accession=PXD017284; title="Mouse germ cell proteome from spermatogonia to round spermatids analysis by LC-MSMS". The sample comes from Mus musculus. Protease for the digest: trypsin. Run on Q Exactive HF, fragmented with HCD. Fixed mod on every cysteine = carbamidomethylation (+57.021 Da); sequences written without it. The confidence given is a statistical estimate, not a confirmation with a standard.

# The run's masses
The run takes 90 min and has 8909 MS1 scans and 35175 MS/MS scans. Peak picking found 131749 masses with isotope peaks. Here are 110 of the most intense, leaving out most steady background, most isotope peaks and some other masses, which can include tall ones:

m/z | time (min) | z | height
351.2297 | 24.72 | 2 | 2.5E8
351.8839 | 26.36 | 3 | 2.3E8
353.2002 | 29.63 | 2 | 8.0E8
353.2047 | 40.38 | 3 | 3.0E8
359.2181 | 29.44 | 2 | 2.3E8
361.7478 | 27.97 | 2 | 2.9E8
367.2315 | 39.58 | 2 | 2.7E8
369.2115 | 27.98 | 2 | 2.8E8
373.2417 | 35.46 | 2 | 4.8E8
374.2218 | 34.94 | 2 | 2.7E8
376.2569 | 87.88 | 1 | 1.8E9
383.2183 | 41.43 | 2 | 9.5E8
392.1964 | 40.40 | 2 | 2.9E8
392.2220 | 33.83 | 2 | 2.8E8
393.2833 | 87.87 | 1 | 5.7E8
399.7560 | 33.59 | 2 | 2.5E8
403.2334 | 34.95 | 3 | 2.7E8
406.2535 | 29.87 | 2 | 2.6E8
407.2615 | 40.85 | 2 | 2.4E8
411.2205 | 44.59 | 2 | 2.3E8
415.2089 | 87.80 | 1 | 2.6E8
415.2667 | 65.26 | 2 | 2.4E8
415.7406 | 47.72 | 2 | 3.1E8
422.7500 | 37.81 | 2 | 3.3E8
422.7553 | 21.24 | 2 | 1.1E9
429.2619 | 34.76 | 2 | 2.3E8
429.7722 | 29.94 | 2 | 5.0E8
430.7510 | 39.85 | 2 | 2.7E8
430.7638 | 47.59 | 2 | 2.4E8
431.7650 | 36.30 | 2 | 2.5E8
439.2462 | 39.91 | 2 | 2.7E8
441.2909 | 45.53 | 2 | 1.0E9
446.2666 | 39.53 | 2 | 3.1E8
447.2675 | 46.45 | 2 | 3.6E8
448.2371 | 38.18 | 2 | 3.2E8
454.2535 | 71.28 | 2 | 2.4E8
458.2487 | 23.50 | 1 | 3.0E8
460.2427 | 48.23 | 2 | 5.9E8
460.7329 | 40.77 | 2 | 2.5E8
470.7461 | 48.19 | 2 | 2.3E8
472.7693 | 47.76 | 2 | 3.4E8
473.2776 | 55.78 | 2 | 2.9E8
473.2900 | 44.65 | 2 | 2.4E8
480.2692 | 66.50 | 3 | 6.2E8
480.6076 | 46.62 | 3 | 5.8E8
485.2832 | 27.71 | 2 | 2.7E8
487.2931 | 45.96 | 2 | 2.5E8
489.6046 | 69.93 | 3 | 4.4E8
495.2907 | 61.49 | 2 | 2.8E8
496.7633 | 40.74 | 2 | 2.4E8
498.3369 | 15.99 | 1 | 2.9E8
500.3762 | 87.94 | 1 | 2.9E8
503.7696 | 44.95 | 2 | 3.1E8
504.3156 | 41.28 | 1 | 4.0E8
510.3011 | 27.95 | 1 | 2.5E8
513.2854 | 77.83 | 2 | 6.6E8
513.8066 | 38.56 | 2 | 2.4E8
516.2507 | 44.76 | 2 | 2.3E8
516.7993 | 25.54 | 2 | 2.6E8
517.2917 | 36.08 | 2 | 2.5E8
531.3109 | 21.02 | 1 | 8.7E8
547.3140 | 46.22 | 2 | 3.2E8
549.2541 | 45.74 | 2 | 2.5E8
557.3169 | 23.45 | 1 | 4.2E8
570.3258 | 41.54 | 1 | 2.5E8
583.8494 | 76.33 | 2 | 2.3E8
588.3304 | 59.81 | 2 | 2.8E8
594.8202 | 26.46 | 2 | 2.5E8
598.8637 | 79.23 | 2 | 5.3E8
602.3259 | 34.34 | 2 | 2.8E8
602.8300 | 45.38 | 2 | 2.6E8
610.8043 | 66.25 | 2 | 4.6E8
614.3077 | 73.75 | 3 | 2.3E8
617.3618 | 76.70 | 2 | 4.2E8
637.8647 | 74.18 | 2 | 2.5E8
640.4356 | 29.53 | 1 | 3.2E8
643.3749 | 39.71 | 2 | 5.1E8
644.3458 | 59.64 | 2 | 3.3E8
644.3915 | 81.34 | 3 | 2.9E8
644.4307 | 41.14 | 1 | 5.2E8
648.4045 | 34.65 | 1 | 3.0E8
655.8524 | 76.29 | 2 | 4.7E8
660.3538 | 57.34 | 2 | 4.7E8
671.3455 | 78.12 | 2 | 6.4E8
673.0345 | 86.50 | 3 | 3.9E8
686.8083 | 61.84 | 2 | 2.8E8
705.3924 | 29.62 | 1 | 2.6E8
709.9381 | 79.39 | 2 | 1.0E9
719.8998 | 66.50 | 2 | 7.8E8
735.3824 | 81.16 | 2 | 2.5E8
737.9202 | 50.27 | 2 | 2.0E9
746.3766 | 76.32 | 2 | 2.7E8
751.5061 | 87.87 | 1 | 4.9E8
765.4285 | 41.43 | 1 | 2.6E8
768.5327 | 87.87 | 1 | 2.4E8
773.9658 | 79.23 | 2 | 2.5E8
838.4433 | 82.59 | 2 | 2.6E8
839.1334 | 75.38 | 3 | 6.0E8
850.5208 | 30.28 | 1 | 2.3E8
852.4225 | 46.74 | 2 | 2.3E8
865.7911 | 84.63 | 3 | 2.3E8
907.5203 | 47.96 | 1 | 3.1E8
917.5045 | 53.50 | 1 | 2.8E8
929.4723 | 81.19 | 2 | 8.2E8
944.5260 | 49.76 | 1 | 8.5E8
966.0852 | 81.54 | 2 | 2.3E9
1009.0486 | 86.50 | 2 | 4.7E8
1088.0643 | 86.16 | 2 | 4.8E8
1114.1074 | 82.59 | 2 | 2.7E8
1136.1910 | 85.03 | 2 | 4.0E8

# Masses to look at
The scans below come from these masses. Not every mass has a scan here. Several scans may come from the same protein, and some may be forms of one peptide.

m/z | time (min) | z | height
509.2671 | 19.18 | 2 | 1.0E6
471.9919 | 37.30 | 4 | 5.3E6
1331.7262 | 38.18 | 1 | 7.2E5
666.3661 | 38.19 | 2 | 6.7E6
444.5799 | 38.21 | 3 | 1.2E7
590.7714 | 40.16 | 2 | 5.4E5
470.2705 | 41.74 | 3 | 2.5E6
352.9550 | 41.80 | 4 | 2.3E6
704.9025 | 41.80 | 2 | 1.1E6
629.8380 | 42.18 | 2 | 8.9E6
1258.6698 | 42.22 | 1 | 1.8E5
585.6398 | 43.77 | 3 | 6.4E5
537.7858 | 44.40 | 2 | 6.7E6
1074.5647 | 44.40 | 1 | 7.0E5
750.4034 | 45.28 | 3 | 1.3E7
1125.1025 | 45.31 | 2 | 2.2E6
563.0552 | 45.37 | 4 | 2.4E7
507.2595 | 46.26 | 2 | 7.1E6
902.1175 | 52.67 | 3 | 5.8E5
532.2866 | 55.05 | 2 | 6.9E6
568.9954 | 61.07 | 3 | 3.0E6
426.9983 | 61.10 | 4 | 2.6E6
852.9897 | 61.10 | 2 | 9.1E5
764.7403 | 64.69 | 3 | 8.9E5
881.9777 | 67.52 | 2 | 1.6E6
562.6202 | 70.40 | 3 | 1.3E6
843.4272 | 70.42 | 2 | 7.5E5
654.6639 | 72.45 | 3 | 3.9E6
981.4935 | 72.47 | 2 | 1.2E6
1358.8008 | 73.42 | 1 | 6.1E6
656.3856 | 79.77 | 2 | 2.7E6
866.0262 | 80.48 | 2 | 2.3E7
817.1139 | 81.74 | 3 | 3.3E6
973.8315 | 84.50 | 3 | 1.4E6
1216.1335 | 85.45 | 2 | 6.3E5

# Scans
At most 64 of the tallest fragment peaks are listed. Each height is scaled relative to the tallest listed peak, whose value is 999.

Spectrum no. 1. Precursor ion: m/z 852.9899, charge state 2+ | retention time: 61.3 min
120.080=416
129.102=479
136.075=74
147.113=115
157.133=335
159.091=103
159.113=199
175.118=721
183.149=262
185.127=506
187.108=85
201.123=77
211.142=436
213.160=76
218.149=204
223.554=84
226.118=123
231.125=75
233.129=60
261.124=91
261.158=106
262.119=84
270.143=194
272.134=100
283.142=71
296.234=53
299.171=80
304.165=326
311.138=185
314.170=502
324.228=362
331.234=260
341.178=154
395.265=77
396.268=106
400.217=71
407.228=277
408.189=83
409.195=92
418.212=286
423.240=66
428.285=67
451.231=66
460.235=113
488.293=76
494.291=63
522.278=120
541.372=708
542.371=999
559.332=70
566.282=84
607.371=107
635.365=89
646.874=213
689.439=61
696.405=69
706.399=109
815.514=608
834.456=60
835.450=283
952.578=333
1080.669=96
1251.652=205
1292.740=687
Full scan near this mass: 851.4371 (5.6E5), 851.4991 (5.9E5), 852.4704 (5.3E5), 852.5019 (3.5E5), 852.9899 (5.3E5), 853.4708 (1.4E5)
Assigned peaks: 120.080 = imm(F); 157.133 = a2; 175.118 = y1; 185.127 = b2; 314.170 = b3; 341.178 = int(PDK); 646.874 = y11++; 696.405 = y12++; 815.514 = y7; 1080.669 = y9; 1292.740 = y11
Match: ALEVPDKHPLAFVIR (99%)
Source protein: Large ribosomal subunit protein uL30-like 1 (Rpl7l1, Q9D8M4)

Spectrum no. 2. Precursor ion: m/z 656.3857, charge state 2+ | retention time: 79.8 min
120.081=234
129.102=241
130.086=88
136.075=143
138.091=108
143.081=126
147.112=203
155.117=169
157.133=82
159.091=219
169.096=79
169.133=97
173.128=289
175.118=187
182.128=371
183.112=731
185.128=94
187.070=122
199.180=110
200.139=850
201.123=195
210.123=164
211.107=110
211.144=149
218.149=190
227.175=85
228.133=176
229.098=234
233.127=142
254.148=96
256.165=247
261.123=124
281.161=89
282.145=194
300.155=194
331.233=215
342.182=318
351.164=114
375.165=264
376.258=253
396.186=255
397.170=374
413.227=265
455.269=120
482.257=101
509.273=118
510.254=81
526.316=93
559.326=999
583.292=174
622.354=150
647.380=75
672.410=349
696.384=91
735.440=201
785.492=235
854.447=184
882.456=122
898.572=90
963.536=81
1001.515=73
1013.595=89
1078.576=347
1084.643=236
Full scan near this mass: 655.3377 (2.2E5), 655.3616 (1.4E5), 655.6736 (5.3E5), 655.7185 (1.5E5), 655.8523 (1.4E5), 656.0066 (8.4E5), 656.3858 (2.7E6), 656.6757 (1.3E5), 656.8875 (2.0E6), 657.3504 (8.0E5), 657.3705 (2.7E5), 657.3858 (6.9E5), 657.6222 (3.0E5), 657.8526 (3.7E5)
Assigned peaks: 129.102 = y1-H2O; 130.086 = y1-NH3; 147.112 = y1; 157.133 = int(LA-CO); 185.128 = int(LA); 187.070 = int(AD); 199.180 = int(II-CO); 200.139 = a2; 201.123 = y2-NH3; 210.123 = b2-H2O; 211.107 = b2-NH3; 211.144 = int(LP); 218.149 = y2; 227.175 = int(II); 228.133 = b2; 229.098 = int(PM); 281.161 = b3-H2O; 282.145 = b3-NH3; 300.155 = int(ADI); 331.233 = y3; 342.182 = int(LPM); 396.186 = b4-H2O; 397.170 = b4-NH3; 455.269 = int(ILPM); 509.273 = b5-H2O; 510.254 = b5-NH3; 559.326 = y5; 622.354 = b6-H2O; 647.380 = p-H2O++; 672.410 = y6; 735.440 = b7-H2O; 785.492 = y7; 898.572 = y8; 963.536 = b9-H2O; 1013.595 = y9; 1084.643 = y10
Match: QVADIILPMLAK (99%)
Source protein: Huntingtin (Htt, P42859)

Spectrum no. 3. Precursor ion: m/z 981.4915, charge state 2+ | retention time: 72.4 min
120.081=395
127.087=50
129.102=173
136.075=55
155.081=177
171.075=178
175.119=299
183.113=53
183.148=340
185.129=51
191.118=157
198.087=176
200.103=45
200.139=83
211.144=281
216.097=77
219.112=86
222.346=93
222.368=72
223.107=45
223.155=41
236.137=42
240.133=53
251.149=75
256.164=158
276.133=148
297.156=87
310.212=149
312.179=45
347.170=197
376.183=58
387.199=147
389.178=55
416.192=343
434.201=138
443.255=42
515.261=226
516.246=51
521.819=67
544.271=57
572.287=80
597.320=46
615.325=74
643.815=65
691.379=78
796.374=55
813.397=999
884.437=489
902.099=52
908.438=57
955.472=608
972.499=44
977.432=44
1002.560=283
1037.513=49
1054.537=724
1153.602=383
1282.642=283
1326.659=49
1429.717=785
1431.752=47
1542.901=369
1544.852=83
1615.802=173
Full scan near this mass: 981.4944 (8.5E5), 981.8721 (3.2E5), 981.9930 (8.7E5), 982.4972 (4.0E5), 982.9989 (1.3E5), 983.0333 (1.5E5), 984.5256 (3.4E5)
Assigned peaks: 120.081 = imm(F); 127.087 = int(PG-CO); 136.075 = imm(Y); 155.081 = int(PG); 175.119 = y1; 191.118 = a2; 198.087 = int(QS-H2O); 216.097 = int(QS); 219.112 = b2; 240.133 = int(AAP); 276.133 = int(FQ); 297.156 = int(AAPG); 312.179 = y2; 347.170 = b3; 376.183 = int(VFE); 416.192 = b4-H2O; 434.201 = b4; 515.261 = b5-H2O; 516.246 = b5-NH3; 572.287 = y4; 796.374 = y7-NH3; 813.397 = y7; 884.437 = y8; 908.438 = b8; 955.472 = y9; 972.499 = p-H2O++; 1037.513 = y10-NH3; 1054.537 = y10; 1153.602 = y11; 1282.642 = y12; 1429.717 = y13; 1615.802 = y15
Match: AFQSVFEVVAAPGSPYHR (99%)
Source protein: Huntingtin (Htt, P42859)

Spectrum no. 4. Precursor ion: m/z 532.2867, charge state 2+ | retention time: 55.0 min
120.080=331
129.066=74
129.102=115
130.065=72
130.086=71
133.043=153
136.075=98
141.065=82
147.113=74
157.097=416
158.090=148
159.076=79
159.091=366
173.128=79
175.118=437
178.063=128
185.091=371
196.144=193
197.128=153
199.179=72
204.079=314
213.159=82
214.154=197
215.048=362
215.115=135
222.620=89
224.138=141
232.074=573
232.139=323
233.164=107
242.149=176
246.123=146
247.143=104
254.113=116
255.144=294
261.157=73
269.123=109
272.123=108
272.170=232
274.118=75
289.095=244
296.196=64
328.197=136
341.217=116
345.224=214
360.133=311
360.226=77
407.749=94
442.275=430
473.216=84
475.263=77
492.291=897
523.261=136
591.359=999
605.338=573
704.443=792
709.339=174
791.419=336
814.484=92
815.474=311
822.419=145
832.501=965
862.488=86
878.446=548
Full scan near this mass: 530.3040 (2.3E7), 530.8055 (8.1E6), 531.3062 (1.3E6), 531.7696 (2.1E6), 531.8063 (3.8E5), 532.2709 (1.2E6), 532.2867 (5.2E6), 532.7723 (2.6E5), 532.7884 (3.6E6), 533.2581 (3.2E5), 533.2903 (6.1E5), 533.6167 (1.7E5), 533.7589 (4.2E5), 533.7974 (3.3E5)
Assigned peaks: 120.080 = imm(F); 133.043 = imm(C(cam)); 158.090 = y1-NH3; 175.118 = y1; 204.079 = a2; 213.159 = int(LV); 214.154 = int(QL-CO); 215.115 = y2-NH3; 232.074 = b2; 232.139 = y2; 233.164 = int(FI-CO); 242.149 = int(QL); 247.143 = int(VF); 261.157 = int(FI); 289.095 = int(CQ); 328.197 = y3-NH3; 341.217 = int(QLV); 345.224 = y3; 360.133 = b3; 360.226 = int(LVF); 473.216 = b4; 475.263 = y4-NH3; 492.291 = y4; 591.359 = y5; 704.443 = y6; 815.474 = y7-NH3; 832.501 = y7
Match: ACQLVFIGR (99%)
Source protein: Zinc-regulated GTPase metalloprotein activator 1 (Zng1, Q8VEH6)
Probable co-eluting peptide: SPSWYGIPR/2 at m/z 531.77, with 185.091 = b2; 272.123 = b3; 272.170 = y2; 442.275 = y4; 605.338 = y5; 791.419 = y6; 878.446 = y7

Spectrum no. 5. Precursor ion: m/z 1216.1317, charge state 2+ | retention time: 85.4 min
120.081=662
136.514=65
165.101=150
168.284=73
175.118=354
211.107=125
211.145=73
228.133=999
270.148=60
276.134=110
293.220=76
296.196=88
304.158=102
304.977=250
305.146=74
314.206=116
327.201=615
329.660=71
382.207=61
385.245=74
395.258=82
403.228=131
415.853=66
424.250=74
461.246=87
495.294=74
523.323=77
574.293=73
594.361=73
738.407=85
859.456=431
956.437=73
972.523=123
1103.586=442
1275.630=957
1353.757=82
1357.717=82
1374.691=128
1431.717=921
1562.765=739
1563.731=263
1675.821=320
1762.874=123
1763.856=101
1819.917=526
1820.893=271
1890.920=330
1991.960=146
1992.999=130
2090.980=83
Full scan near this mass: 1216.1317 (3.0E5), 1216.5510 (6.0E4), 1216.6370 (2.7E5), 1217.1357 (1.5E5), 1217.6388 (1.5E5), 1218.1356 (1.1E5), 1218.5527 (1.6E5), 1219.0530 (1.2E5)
Assigned peaks: 175.118 = y1; 211.107 = b2-NH3; 228.133 = b2; 296.196 = int(VLT-H2O); 304.158 = y2; 314.206 = int(VLT); 327.201 = b3; 385.245 = int(VLTA); 403.228 = y3; 523.323 = b5-H2O; 594.361 = b6-H2O; 738.407 = b8-H2O; 859.456 = y7; 972.523 = y8; 1103.586 = y9; 1275.630 = y11; 1374.691 = y12; 1431.717 = y13; 1562.765 = y14; 1675.821 = y15; 1762.874 = y16; 1819.917 = y17; 1890.920 = y18; 1991.960 = y19
Match: VQVLTAGSLMGVGDMISQQLVER (99%)
Source protein: Mitochondrial inner membrane protein Mpv17 (Mpv17, P19258)

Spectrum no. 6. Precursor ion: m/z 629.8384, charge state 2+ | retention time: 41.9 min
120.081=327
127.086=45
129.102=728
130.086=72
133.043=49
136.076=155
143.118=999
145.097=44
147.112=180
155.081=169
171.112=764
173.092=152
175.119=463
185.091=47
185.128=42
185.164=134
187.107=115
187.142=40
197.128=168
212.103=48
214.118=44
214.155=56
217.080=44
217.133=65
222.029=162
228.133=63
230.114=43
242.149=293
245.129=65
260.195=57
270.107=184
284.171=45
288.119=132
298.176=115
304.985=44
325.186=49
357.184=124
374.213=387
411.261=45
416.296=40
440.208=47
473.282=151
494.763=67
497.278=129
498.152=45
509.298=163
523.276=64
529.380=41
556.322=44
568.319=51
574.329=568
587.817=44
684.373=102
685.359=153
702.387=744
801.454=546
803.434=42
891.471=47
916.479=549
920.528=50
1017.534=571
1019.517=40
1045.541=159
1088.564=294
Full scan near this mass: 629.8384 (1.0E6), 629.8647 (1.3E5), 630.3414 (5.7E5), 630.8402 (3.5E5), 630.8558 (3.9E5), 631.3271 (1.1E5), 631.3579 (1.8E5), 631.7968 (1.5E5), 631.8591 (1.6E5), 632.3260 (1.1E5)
Assigned peaks: 143.118 = a2; 145.097 = int(AT-CO); 155.081 = int(AT-H2O); 171.112 = b2; 173.092 = int(AT); 175.119 = y1; 185.128 = int(LA); 212.103 = int(QT-H2O); 214.155 = a3; 217.080 = int(TD); 228.133 = int(VQ); 230.114 = int(QT); 242.149 = b3; 270.107 = int(ATD-H2O); 288.119 = int(ATD); 325.186 = b4-H2O; 357.184 = y3-NH3; 374.213 = y3; 440.208 = b5-H2O; 473.282 = y4; 556.322 = y5-H2O; 574.329 = y5; 684.373 = y6-H2O; 702.387 = y6; 801.454 = y7; 916.479 = y8; 1017.534 = y9; 1088.564 = y10
Match: GLATDVQTVAQR (99%)
Source protein: Proteasome subunit beta type-3 (Psmb3, Q9R1P1)

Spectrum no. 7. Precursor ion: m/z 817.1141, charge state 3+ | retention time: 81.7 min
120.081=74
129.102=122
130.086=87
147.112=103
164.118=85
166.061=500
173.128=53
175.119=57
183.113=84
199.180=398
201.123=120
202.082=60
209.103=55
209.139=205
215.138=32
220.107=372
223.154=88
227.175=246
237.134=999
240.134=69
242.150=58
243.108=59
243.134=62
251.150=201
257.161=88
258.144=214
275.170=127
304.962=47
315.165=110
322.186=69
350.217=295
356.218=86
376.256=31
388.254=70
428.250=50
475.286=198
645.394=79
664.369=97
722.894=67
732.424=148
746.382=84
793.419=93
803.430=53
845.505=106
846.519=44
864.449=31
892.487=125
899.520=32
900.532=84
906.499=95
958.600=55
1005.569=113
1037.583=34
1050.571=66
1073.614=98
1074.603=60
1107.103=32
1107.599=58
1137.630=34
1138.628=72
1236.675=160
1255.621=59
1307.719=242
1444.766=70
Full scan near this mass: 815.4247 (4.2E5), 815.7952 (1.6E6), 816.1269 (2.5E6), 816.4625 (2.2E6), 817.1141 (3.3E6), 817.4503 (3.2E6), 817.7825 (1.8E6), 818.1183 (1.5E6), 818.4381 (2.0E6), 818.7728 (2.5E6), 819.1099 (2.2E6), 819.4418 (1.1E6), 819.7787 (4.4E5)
Assigned peaks: 129.102 = y1-H2O; 130.086 = y1-NH3; 147.112 = y1; 173.128 = int(LS-CO); 183.113 = int(LS-H2O); 199.180 = int(IL-CO); 201.123 = int(LS); 202.082 = int(SN); 209.103 = int(HA); 209.139 = a2; 223.154 = int(HL-CO); 227.175 = int(IL); 237.134 = b2; 242.150 = int(LQ); 251.150 = int(HL); 257.161 = y2-H2O; 258.144 = y2-NH3; 275.170 = y2; 315.165 = int(LSN); 322.186 = int(LHA); 350.217 = b3; 388.254 = y3; 428.250 = int(LSNI); 475.286 = y4; 645.394 = y6; 664.369 = b6; 722.894 = y13++; 732.424 = y7; 746.382 = b13++; 845.505 = y8; 892.487 = b8; 958.600 = y9; 1005.569 = b9; 1050.571 = y19++; 1073.614 = y10; 1107.103 = y20++; 1107.599 = y20++ 13C; 1236.675 = y11; 1307.719 = y12; 1444.766 = y13
Match: VHLSNILDLHAYDILSGISLQK (99%)
Source protein: Zinc-regulated GTPase metalloprotein activator 1 (Zng1, Q8VEH6)

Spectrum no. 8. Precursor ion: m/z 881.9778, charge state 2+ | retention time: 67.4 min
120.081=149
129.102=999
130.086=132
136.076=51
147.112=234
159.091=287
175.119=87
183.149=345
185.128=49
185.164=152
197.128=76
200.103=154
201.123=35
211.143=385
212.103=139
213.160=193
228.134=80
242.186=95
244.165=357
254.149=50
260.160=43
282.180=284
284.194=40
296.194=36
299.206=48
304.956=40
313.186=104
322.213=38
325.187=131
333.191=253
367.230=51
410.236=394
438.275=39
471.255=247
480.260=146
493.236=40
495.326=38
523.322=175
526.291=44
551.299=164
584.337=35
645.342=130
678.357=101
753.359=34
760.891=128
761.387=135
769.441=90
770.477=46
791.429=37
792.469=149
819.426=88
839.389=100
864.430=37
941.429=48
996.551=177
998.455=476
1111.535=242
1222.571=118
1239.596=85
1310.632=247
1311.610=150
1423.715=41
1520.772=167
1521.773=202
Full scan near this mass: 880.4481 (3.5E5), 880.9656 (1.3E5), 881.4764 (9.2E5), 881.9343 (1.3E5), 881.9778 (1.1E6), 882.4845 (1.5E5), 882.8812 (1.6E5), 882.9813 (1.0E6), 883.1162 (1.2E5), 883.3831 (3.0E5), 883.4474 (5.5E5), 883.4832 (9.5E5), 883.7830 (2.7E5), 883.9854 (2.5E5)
Assigned peaks: 120.081 = imm(F); 129.102 = y1-H2O; 130.086 = y1-NH3; 147.112 = y1; 159.091 = imm(W); 242.186 = b2; 282.180 = int(PLA); 313.186 = int(LAQ); 322.213 = b3-NH3; 333.191 = y2; 410.236 = int(PLAQ); 480.260 = y3; 523.322 = int(PLAQI); 551.299 = y4; 753.359 = y6; 760.891 = y14++; 761.387 = y14++ 13C; 941.429 = y8; 998.455 = y9; 1111.535 = y10; 1222.571 = y11-NH3; 1239.596 = y11; 1310.632 = y12; 1423.715 = y13; 1520.772 = y14; 1521.773 = y14 13C
Match: LKPLAQIGSTSDAFWK at M+1 (99%)
Source protein: Ashwin (Q922M7)

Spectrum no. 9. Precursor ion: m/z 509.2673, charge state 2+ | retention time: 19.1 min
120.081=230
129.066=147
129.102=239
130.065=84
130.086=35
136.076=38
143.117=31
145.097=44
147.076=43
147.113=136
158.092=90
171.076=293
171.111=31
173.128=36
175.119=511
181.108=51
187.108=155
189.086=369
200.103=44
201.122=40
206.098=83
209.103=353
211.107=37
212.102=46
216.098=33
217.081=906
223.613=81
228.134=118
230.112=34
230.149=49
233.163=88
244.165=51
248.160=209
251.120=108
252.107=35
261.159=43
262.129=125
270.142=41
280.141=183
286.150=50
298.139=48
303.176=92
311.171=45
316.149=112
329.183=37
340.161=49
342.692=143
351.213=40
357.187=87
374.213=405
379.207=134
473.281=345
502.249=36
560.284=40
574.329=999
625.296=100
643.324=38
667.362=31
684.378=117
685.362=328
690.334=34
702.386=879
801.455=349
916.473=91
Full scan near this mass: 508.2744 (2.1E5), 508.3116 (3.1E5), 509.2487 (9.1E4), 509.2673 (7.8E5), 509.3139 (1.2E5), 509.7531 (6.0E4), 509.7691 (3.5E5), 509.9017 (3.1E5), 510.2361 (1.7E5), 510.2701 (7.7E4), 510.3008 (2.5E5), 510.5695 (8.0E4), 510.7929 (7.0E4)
Relative to scan 6, the neutral mass is about 241.14 Da lighter. The peaks in common include scan 6's y1, y3, y4, y5, y6, y7 and y8.
Assigned peaks: 143.117 = int(VA-CO); 158.092 = y1-NH3; 171.111 = int(VA); 173.128 = int(TV-CO); 175.119 = y1; 189.086 = a2; 200.103 = int(AQ); 201.122 = int(TV); 212.102 = int(QT-H2O); 217.081 = b2; 228.134 = int(VQ); 230.112 = int(QT); 286.150 = y2-NH3; 298.139 = b3-H2O; 303.176 = y2; 311.171 = int(VQT-H2O); 316.149 = b3; 329.183 = int(VQT); 342.692 = y6-H2O++; 357.187 = y3-NH3; 374.213 = y3; 473.281 = y4; 574.329 = y5; 684.378 = y6-H2O; 685.362 = y6-NH3; 702.386 = y6; 801.455 = y7; 916.473 = y8
Match: TDVQTVAQR (99%)
Source protein: Proteasome subunit beta type-3 (Psmb3, Q9R1P1)

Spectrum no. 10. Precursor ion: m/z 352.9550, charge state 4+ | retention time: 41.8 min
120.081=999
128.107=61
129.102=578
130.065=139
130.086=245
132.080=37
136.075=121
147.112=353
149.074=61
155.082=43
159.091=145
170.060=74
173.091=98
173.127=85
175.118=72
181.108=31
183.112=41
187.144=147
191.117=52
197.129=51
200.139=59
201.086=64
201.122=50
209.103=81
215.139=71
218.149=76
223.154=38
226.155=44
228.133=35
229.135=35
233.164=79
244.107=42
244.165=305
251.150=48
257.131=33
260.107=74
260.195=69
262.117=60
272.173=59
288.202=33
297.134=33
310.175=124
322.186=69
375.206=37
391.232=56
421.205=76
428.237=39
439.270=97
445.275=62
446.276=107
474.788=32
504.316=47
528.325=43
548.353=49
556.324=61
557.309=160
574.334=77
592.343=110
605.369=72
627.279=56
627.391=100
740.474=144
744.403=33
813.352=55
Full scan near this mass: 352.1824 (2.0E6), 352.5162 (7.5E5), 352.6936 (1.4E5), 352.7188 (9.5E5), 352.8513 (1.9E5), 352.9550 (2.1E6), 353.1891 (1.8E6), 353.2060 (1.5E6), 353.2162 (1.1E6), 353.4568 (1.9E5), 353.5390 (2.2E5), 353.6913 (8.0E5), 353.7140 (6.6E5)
Assigned peaks: 120.081 = imm(F); 129.102 = y1-H2O; 130.086 = y1-NH3; 147.112 = y1; 191.117 = a2; 322.186 = int(LAH); 439.270 = y7++; 474.788 = y8++; 528.325 = y4; 627.391 = y5; 740.474 = y6
Match: FAELAHLVRPQK (98%)
Source protein: Huntingtin (Htt, P42859)

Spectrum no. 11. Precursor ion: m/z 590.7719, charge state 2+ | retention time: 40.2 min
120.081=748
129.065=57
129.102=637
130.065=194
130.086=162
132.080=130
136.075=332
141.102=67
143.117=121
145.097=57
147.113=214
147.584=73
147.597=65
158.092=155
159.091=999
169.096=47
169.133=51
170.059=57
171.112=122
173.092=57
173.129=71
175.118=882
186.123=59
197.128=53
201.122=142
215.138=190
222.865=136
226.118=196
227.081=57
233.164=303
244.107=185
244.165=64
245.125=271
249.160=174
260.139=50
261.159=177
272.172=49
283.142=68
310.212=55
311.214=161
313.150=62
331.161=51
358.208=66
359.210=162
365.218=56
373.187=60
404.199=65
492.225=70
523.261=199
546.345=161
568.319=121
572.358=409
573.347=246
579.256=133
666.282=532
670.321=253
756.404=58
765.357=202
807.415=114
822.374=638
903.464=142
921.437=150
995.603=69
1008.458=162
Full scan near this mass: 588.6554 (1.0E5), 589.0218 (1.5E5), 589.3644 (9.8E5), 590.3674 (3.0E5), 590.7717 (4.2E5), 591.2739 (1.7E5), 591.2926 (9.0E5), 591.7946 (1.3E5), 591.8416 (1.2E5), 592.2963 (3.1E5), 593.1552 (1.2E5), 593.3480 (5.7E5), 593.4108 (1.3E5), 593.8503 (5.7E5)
Assigned peaks: 145.097 = a2; 158.092 = y1-NH3; 159.091 = imm(W); 173.092 = b2; 175.118 = y1; 331.161 = int(GVSS); 492.225 = y4; 579.256 = y5; 666.282 = y6; 765.357 = y7; 822.374 = y8; 1008.458 = y9
Match: ATWGVSSGMER (99%)
Source protein: Uncharacterized protein (8030474K03Rik, Q8BZY1)

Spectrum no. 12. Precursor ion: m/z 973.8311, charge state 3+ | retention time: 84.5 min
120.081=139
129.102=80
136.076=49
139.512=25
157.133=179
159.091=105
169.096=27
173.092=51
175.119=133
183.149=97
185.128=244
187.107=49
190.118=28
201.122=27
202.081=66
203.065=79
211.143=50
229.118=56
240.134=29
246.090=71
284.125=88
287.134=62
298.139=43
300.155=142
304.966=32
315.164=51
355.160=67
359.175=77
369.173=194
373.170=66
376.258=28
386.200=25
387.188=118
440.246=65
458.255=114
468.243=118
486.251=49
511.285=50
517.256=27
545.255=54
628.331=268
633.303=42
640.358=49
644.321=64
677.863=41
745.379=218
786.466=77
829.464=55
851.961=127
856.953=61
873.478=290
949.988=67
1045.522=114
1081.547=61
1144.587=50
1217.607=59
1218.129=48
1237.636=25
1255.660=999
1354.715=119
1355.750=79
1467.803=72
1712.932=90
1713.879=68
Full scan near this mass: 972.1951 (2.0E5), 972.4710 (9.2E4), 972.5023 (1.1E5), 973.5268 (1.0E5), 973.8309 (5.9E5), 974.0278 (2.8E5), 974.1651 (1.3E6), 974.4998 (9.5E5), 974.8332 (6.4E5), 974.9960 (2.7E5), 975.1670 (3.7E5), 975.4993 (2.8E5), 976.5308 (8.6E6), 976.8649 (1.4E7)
Assigned peaks: 120.081 = imm(F); 157.133 = a2; 159.091 = imm(W); 169.096 = int(SV-H2O); 175.119 = y1; 183.149 = int(PI-CO); 185.128 = b2; 187.107 = int(SV); 201.122 = int(SL); 203.065 = int(DS); 211.143 = int(PI); 229.118 = int(LD); 246.090 = int(GGM); 300.155 = b3; 359.175 = int(GGML); 369.173 = b4-H2O; 387.188 = b4; 468.243 = b5-H2O; 486.251 = b5; 511.285 = int(PIGDK); 628.331 = y12++; 677.863 = y13++; 745.379 = y7; 856.953 = y17++; 873.478 = y8; 949.988 = y18++; 1045.522 = y10; 1217.607 = y23++; 1237.636 = y12-H2O; 1255.660 = y12; 1354.715 = y13; 1467.803 = y14; 1712.932 = y17
Match: ALDSVFSTSLWGGMLVPIGDKPSSIADR (90%)
Source protein: Sorting and assembly machinery component 50 homolog (Samm50, Q8BGH2)

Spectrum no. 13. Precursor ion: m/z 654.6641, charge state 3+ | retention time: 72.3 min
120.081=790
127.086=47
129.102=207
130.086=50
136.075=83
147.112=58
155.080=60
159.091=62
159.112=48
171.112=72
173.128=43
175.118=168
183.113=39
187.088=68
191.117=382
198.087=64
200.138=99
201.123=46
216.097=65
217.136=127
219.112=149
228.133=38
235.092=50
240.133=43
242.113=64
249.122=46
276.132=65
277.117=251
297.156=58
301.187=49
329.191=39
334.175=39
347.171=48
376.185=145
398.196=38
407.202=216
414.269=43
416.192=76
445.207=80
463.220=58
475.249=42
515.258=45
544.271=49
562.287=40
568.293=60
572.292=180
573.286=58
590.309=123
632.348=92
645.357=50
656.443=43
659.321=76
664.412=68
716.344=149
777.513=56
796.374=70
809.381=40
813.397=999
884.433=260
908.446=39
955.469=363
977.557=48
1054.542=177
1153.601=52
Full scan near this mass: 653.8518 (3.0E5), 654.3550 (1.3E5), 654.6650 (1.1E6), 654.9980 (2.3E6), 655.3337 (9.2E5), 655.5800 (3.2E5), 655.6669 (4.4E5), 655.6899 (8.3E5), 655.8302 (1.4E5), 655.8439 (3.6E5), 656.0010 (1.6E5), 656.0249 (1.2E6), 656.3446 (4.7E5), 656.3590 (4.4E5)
Same neutral mass as scan 3, in a different charge state and at about the same time. The peaks in common include that scan's b8, y1, y4, y7, y8, y9, y10 and y11.
Assigned peaks: 120.081 = imm(F); 127.086 = int(PG-CO); 136.075 = imm(Y); 155.080 = int(PG); 171.112 = int(VA); 175.118 = y1; 191.117 = a2; 198.087 = int(QS-H2O); 216.097 = int(QS); 219.112 = b2; 240.133 = int(AAP); 242.113 = int(PGS); 249.122 = int(FE-CO); 276.132 = int(FQ); 277.117 = int(FE); 297.156 = int(AAPG); 334.175 = int(SVF); 347.171 = b3; 376.185 = int(VFE); 398.196 = y7-H2O++; 407.202 = y7++; 416.192 = b4-H2O; 463.220 = int(SVFE); 475.249 = int(VFEV); 515.258 = b5-H2O; 572.292 = y4; 659.321 = y5; 716.344 = y6; 796.374 = y7-NH3; 809.381 = b7; 813.397 = y7; 884.433 = y8; 908.446 = b8; 955.469 = y9; 1054.542 = y10; 1153.601 = y11
Match: AFQSVFEVVAAPGSPYHR (99%)
Source protein: Huntingtin (Htt, P42859)

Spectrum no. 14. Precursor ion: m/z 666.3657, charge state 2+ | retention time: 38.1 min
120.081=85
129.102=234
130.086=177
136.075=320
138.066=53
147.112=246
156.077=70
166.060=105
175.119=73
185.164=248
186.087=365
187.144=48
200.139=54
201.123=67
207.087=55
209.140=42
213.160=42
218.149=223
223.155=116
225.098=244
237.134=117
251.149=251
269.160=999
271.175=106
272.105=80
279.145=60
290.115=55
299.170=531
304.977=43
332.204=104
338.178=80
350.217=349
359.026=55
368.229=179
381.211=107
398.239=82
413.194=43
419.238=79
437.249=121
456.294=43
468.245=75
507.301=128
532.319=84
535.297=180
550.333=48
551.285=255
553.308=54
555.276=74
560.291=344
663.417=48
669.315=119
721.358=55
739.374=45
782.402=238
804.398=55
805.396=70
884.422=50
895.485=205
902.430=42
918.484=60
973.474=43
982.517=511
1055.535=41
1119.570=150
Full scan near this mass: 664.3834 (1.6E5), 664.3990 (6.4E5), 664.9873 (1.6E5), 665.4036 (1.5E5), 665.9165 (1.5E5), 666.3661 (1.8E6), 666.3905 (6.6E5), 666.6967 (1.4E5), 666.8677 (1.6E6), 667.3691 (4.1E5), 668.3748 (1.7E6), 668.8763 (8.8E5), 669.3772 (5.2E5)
Assigned peaks: 129.102 = y1-H2O; 130.086 = y1-NH3; 136.075 = imm(Y); 147.112 = y1; 185.164 = a2; 200.139 = y2-H2O; 201.123 = y2-NH3; 207.087 = int(HS-H2O); 213.160 = b2; 218.149 = y2; 223.155 = int(IH-CO); 225.098 = int(HS); 251.149 = int(IH); 332.204 = b3-H2O; 338.178 = int(IHS); 350.217 = b3; 381.211 = y3; 419.238 = b4-H2O; 437.249 = b4; 468.245 = y4; 532.319 = b5-H2O; 550.333 = b5; 551.285 = y10-H2O++; 555.276 = y5; 560.291 = y10++; 663.417 = b6; 669.315 = y6; 782.402 = y7; 895.485 = y8; 982.517 = y9; 1119.570 = y10
Match: VIHSILNSSYAK (99%)
Source protein: Tubulin gamma-1 chain (Tubg1, P83887) (or a close relative)

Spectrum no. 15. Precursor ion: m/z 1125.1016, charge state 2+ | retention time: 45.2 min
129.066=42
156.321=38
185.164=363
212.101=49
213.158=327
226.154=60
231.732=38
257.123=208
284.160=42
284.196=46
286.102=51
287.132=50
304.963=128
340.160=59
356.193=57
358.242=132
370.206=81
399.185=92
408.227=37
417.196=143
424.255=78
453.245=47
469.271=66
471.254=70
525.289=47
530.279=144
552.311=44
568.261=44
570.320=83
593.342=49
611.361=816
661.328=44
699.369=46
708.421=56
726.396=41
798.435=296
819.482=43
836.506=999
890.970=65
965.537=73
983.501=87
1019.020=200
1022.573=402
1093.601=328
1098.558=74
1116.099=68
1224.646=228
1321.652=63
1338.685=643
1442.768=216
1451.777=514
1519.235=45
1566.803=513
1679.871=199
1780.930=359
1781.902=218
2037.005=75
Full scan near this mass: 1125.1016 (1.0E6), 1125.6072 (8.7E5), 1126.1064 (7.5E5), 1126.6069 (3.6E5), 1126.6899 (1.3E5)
Assigned peaks: 129.066 = int(AG); 185.164 = a2; 212.101 = int(PN); 213.158 = b2; 226.154 = y2-H2O; 257.123 = int(AGQ); 284.196 = b3; 287.132 = int(GQT); 370.206 = int(LAGQ); 469.271 = b5; 552.311 = b6-H2O; 570.320 = b6; 611.361 = y5; 661.328 = y12-NH3++; 726.396 = y13++; 798.435 = b8; 819.482 = y7-NH3; 836.506 = y7; 890.970 = y16++; 965.537 = y8; 983.501 = y18++; 1019.020 = y19++; 1022.573 = y9; 1093.601 = y10; 1116.099 = p-H2O++; 1224.646 = y11; 1321.652 = y12-NH3; 1338.685 = y12; 1451.777 = y13; 1566.803 = y14; 1679.871 = y15; 1780.930 = y16
Match: VLAGQTLDINMAGEPKPNRPK (99%)
Source protein: RNA-binding protein Raly (Raly, Q64012)

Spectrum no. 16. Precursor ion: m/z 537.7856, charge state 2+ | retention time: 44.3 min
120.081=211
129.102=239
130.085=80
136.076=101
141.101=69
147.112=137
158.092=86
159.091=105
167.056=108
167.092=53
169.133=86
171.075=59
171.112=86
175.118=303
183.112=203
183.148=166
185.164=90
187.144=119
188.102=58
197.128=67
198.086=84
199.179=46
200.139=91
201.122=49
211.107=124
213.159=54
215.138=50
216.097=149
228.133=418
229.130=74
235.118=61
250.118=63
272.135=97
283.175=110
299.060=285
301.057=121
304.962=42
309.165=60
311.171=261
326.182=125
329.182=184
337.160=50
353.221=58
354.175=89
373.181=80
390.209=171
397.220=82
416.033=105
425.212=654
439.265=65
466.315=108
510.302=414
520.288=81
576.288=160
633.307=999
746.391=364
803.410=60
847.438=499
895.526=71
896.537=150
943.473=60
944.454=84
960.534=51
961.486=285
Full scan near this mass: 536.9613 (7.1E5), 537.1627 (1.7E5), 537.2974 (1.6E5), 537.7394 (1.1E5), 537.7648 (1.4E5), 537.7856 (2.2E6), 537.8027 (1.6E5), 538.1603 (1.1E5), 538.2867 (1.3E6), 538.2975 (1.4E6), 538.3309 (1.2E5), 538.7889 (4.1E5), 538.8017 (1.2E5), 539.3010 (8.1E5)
Assigned peaks: 158.092 = y1-NH3; 159.091 = imm(W); 171.112 = int(LG); 175.118 = y1; 187.144 = int(TL-CO); 188.102 = int(NT-CO); 197.128 = int(TL-H2O); 198.086 = int(NT-H2O); 200.139 = a2; 211.107 = b2-NH3; 215.138 = int(TL); 216.097 = int(NT); 228.133 = b2; 272.135 = y2-NH3; 311.171 = b3-H2O; 329.182 = b3; 373.181 = y3-NH3; 390.209 = y3; 576.288 = y4; 633.307 = y5; 746.391 = y6; 847.438 = y7; 943.473 = y8-H2O; 944.454 = y8-NH3; 961.486 = y8
Match: INTLGWTNR (99%)
Source protein: Huntingtin (Htt, P42859)

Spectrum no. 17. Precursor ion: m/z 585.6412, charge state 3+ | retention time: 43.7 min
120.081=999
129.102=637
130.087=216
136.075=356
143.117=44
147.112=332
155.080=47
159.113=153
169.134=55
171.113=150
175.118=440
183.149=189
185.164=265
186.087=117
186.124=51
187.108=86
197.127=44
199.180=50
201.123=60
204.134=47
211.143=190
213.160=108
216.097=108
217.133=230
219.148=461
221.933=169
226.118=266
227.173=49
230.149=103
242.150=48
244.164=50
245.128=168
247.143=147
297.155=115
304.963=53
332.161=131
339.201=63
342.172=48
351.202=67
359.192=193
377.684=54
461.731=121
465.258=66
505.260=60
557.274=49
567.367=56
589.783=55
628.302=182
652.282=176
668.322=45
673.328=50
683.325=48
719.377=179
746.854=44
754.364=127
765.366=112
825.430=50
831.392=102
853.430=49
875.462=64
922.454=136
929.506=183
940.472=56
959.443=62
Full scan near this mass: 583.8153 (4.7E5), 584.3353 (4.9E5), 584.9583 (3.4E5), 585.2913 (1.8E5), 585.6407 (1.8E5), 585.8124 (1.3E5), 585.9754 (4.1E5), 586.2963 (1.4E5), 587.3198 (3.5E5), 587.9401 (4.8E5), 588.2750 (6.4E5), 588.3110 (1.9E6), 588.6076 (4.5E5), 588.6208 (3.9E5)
Assigned peaks: 120.081 = imm(F); 129.102 = y1-H2O; 130.087 = y1-NH3; 147.112 = y1; 217.133 = a2; 245.128 = b2; 297.155 = int(PQA); 332.161 = b3; 359.192 = y3; 465.258 = y8++; 557.274 = b5; 628.302 = b6; 719.377 = y6; 929.506 = y8
Match: PFSPQAPTPIMTKPDK (99%)
Source protein: Protein kinase C binding protein 1 (Zmynd8, Q80Y82)

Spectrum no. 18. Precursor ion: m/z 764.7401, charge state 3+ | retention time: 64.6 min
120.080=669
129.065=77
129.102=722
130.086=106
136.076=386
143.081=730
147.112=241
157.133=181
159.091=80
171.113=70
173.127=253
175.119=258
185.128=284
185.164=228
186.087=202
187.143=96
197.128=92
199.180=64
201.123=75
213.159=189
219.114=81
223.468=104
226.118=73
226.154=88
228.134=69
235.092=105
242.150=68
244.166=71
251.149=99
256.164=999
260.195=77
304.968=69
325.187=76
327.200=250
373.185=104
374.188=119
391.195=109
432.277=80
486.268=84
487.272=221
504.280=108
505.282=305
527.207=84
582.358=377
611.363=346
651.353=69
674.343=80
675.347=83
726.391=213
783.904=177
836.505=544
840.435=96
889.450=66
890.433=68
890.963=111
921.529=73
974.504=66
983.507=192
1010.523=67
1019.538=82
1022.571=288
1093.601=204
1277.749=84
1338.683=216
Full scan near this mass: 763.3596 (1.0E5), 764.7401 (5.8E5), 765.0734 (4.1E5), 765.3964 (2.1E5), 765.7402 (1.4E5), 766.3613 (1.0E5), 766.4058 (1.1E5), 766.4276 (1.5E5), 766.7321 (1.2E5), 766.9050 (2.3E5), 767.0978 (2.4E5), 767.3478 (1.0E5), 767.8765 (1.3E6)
Relative to scan 15, this peptide measures about 43.01 Da heavier. Recurring here: that scan's y5, y7, y9, y10, y12, y13++, y16++ and y18++. Shifted by that mass: that scan's b2 to 256.164, b3 to 327.200.
Assigned peaks: 129.065 = int(AG); 129.102 = y1-H2O; 130.086 = y1-NH3; 143.081 = b1; 147.112 = y1; 157.133 = int(LA-CO); 185.128 = int(LA); 186.087 = int(GQ); 226.154 = y2-H2O; 228.134 = int(IN); 242.150 = int(LAG); 244.166 = y2; 256.164 = b2; 327.200 = b3; 611.363 = y5; 726.391 = y13++; 783.904 = y14++; 836.505 = y7; 840.435 = y15++; 890.963 = y16++; 974.504 = y18-H2O++; 983.507 = y18++; 1010.523 = y19-NH3++; 1022.571 = y9; 1093.601 = y10; 1338.683 = y12
Match: [+43.0058]-VLAGQTLDINMAGEPKPNRPK (90%)
Source protein: RNA-binding protein Raly (Raly, Q64012)

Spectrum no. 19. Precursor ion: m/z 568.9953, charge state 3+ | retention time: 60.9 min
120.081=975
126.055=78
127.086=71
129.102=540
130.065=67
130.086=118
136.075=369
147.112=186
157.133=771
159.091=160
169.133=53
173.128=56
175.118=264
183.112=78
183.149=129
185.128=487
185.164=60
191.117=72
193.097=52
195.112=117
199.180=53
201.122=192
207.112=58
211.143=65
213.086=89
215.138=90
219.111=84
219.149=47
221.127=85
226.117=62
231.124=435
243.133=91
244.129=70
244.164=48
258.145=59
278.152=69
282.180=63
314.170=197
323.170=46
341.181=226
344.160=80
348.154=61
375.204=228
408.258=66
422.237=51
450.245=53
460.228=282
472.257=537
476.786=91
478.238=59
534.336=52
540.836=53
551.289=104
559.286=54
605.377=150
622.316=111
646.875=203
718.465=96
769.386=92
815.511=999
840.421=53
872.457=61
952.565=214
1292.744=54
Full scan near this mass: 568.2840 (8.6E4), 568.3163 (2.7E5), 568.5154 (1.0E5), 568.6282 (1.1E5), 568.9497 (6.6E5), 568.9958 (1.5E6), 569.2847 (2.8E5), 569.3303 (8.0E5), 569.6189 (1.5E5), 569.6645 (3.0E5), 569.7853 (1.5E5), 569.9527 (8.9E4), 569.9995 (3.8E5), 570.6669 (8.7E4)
The same neutral mass as scan 1, in a different charge state and at about the same time. Shared peaks include that scan's b2, b3, y1, y7, y11 and y11++.
Assigned peaks: 120.081 = imm(F); 157.133 = a2; 175.118 = y1; 183.149 = int(PL-CO); 185.128 = b2; 191.117 = int(AF-CO); 211.143 = int(PL); 213.086 = int(PD); 215.138 = int(LE-CO); 219.111 = int(AF); 243.133 = int(LE); 244.129 = int(DK); 282.180 = int(PLA); 314.170 = b3; 341.181 = int(PDK); 408.258 = y7++; 476.786 = y8++; 478.238 = int(PDKH); 534.336 = y4; 540.836 = y9++; 605.377 = y5; 646.875 = y11++; 718.465 = y6; 815.511 = y7; 872.457 = b8-H2O; 952.565 = y8; 1292.744 = y11
Match: ALEVPDKHPLAFVIR (99%)
Source protein: Large ribosomal subunit protein uL30-like 1 (Rpl7l1, Q9D8M4)

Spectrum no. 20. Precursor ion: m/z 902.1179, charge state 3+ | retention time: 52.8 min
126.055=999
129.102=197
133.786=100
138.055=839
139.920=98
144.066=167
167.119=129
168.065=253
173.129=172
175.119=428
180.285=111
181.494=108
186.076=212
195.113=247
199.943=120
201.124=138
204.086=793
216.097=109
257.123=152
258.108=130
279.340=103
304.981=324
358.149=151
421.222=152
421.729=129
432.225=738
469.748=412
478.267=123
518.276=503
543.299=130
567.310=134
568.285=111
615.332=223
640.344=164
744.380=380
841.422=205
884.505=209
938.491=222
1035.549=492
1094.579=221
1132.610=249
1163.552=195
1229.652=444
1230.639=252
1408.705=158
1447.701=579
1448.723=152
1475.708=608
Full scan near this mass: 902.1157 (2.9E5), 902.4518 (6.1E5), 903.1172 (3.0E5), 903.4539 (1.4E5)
Assigned peaks: 175.119 = y1; 421.222 = y7++; 469.748 = y8++; 518.276 = y9++; 615.332 = y11++; 744.380 = y6; 938.491 = y8; 1035.549 = y9; 1094.579 = y20++; 1132.610 = y10; 1163.552 = b10; 1229.652 = y11; 1447.701 = a13; 1475.708 = b13
Match: MEQQPARPPQPSQPPPPPPPMPFR (90%)
Source protein: ELL-associated factor 1 (Eaf1, Q9D4C5)

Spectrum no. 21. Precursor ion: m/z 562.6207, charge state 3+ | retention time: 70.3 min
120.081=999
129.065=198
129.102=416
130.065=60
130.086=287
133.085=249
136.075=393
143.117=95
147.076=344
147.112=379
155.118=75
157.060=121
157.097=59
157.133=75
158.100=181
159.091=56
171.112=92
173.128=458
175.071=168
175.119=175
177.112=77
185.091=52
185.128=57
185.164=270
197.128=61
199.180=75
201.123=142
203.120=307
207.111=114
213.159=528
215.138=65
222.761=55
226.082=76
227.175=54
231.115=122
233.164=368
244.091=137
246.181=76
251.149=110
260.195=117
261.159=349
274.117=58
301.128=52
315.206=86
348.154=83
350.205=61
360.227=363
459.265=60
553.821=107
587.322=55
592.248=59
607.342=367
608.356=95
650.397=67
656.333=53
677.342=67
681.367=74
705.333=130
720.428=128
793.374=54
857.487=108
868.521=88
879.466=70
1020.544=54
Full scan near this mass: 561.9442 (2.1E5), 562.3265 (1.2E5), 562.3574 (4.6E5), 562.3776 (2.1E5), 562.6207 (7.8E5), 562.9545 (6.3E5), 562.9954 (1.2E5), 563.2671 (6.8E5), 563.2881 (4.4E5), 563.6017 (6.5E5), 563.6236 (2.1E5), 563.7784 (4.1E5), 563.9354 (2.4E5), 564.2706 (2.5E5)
Assigned peaks: 120.081 = imm(F); 129.102 = y1-H2O; 130.086 = y1-NH3; 136.075 = imm(Y); 147.076 = a2; 147.112 = y1; 157.060 = b2-H2O; 175.071 = b2; 244.091 = b3-H2O; 260.195 = y2; 348.154 = int(PSY); 607.342 = y5; 656.333 = y11++; 720.428 = y6; 857.487 = y7; 1020.544 = y8
Match: SSSLGSFYHLPSYLK (99%)
Source protein: Huntingtin (Htt, P42859)

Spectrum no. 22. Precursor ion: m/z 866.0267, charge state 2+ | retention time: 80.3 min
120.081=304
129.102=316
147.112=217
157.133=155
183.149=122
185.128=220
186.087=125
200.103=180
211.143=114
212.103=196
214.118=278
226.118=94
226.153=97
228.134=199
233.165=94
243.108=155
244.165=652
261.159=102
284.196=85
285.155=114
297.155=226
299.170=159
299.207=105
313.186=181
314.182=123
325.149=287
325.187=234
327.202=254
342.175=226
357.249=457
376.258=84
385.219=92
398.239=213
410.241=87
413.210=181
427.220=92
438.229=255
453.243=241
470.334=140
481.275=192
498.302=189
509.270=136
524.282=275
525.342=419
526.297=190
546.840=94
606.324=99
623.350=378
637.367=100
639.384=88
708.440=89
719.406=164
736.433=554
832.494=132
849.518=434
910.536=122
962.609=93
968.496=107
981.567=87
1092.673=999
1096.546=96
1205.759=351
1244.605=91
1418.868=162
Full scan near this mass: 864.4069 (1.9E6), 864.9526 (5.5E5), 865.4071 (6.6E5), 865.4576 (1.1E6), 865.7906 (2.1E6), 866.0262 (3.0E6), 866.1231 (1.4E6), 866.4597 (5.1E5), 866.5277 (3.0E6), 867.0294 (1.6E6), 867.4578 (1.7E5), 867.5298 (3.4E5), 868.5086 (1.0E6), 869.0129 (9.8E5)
Assigned peaks: -
Match: no confident match

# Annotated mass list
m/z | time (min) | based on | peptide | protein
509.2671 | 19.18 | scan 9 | TDVQTVAQR | Psmb3
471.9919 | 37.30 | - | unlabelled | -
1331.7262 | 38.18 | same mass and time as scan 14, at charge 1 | VIHSILNSSYAK | Tubg1 (or a close relative)
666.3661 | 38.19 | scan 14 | VIHSILNSSYAK | Tubg1 (or a close relative)
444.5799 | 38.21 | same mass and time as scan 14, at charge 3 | VIHSILNSSYAK | Tubg1 (or a close relative)
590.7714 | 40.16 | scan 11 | ATWGVSSGMER | Uncharacterized protein (Q8BZY1)
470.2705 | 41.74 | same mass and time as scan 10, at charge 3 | FAELAHLVRPQK | Htt
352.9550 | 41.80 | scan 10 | FAELAHLVRPQK | Htt
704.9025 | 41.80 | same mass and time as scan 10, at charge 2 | FAELAHLVRPQK | Htt
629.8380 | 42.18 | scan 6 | GLATDVQTVAQR | Psmb3
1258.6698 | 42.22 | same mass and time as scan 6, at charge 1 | GLATDVQTVAQR | Psmb3
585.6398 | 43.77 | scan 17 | PFSPQAPTPIMTKPDK | Zmynd8
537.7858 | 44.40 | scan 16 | INTLGWTNR | Htt
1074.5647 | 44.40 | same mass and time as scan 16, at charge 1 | INTLGWTNR | Htt
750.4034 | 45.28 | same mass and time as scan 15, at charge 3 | VLAGQTLDINMAGEPKPNRPK | Raly
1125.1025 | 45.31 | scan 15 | VLAGQTLDINMAGEPKPNRPK | Raly
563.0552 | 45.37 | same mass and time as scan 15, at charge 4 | VLAGQTLDINMAGEPKPNRPK | Raly
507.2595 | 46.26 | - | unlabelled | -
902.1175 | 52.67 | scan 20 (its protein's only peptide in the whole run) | MEQQPARPPQPSQPPPPPPPMPFR | Eaf1 (rests on one peptide)
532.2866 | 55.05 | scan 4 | ACQLVFIGR | Zng1
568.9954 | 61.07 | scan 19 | ALEVPDKHPLAFVIR | Rpl7l1
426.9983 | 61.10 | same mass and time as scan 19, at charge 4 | ALEVPDKHPLAFVIR | Rpl7l1
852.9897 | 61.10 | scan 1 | ALEVPDKHPLAFVIR | Rpl7l1
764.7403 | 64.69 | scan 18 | [+43.0058]-VLAGQTLDINMAGEPKPNRPK | Raly
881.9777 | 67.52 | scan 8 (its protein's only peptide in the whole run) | LKPLAQIGSTSDAFWK at M+1 | Ashwin (Q922M7) (rests on one peptide)
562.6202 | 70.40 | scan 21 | SSSLGSFYHLPSYLK | Htt
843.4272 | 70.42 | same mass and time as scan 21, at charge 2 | SSSLGSFYHLPSYLK | Htt
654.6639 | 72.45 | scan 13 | AFQSVFEVVAAPGSPYHR | Htt
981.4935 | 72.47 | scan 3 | AFQSVFEVVAAPGSPYHR | Htt
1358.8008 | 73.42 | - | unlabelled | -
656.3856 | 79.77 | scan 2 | QVADIILPMLAK | Htt
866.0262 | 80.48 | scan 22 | unlabelled | -
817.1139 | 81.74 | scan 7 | VHLSNILDLHAYDILSGISLQK | Zng1
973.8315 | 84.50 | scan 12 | ALDSVFSTSLWGGMLVPIGDKPSSIADR | Samm50
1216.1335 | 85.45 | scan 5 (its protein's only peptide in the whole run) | VQVLTAGSLMGVGDMISQQLVER | Mpv17 (rests on one peptide)

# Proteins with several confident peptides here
- Scans 2, 3, 10, 13, 16 and 21: 5 peptides of Huntingtin (Htt, P42859). These scans cover residues 169-180, 1204-1218, 1589-1600, 2430-2438 and 3088-3105 of its 3119 residues.
- Scans 4 and 7: 2 peptides of Zinc-regulated GTPase metalloprotein activator 1 (Zng1, Q8VEH6). These scans cover residues 235-256 and 351-359 of its 393 residues.
- Scans 6 and 9: 2 peptides of Proteasome subunit beta type-3 (Psmb3, Q9R1P1). These scans cover residues 55-66 of its 205 residues.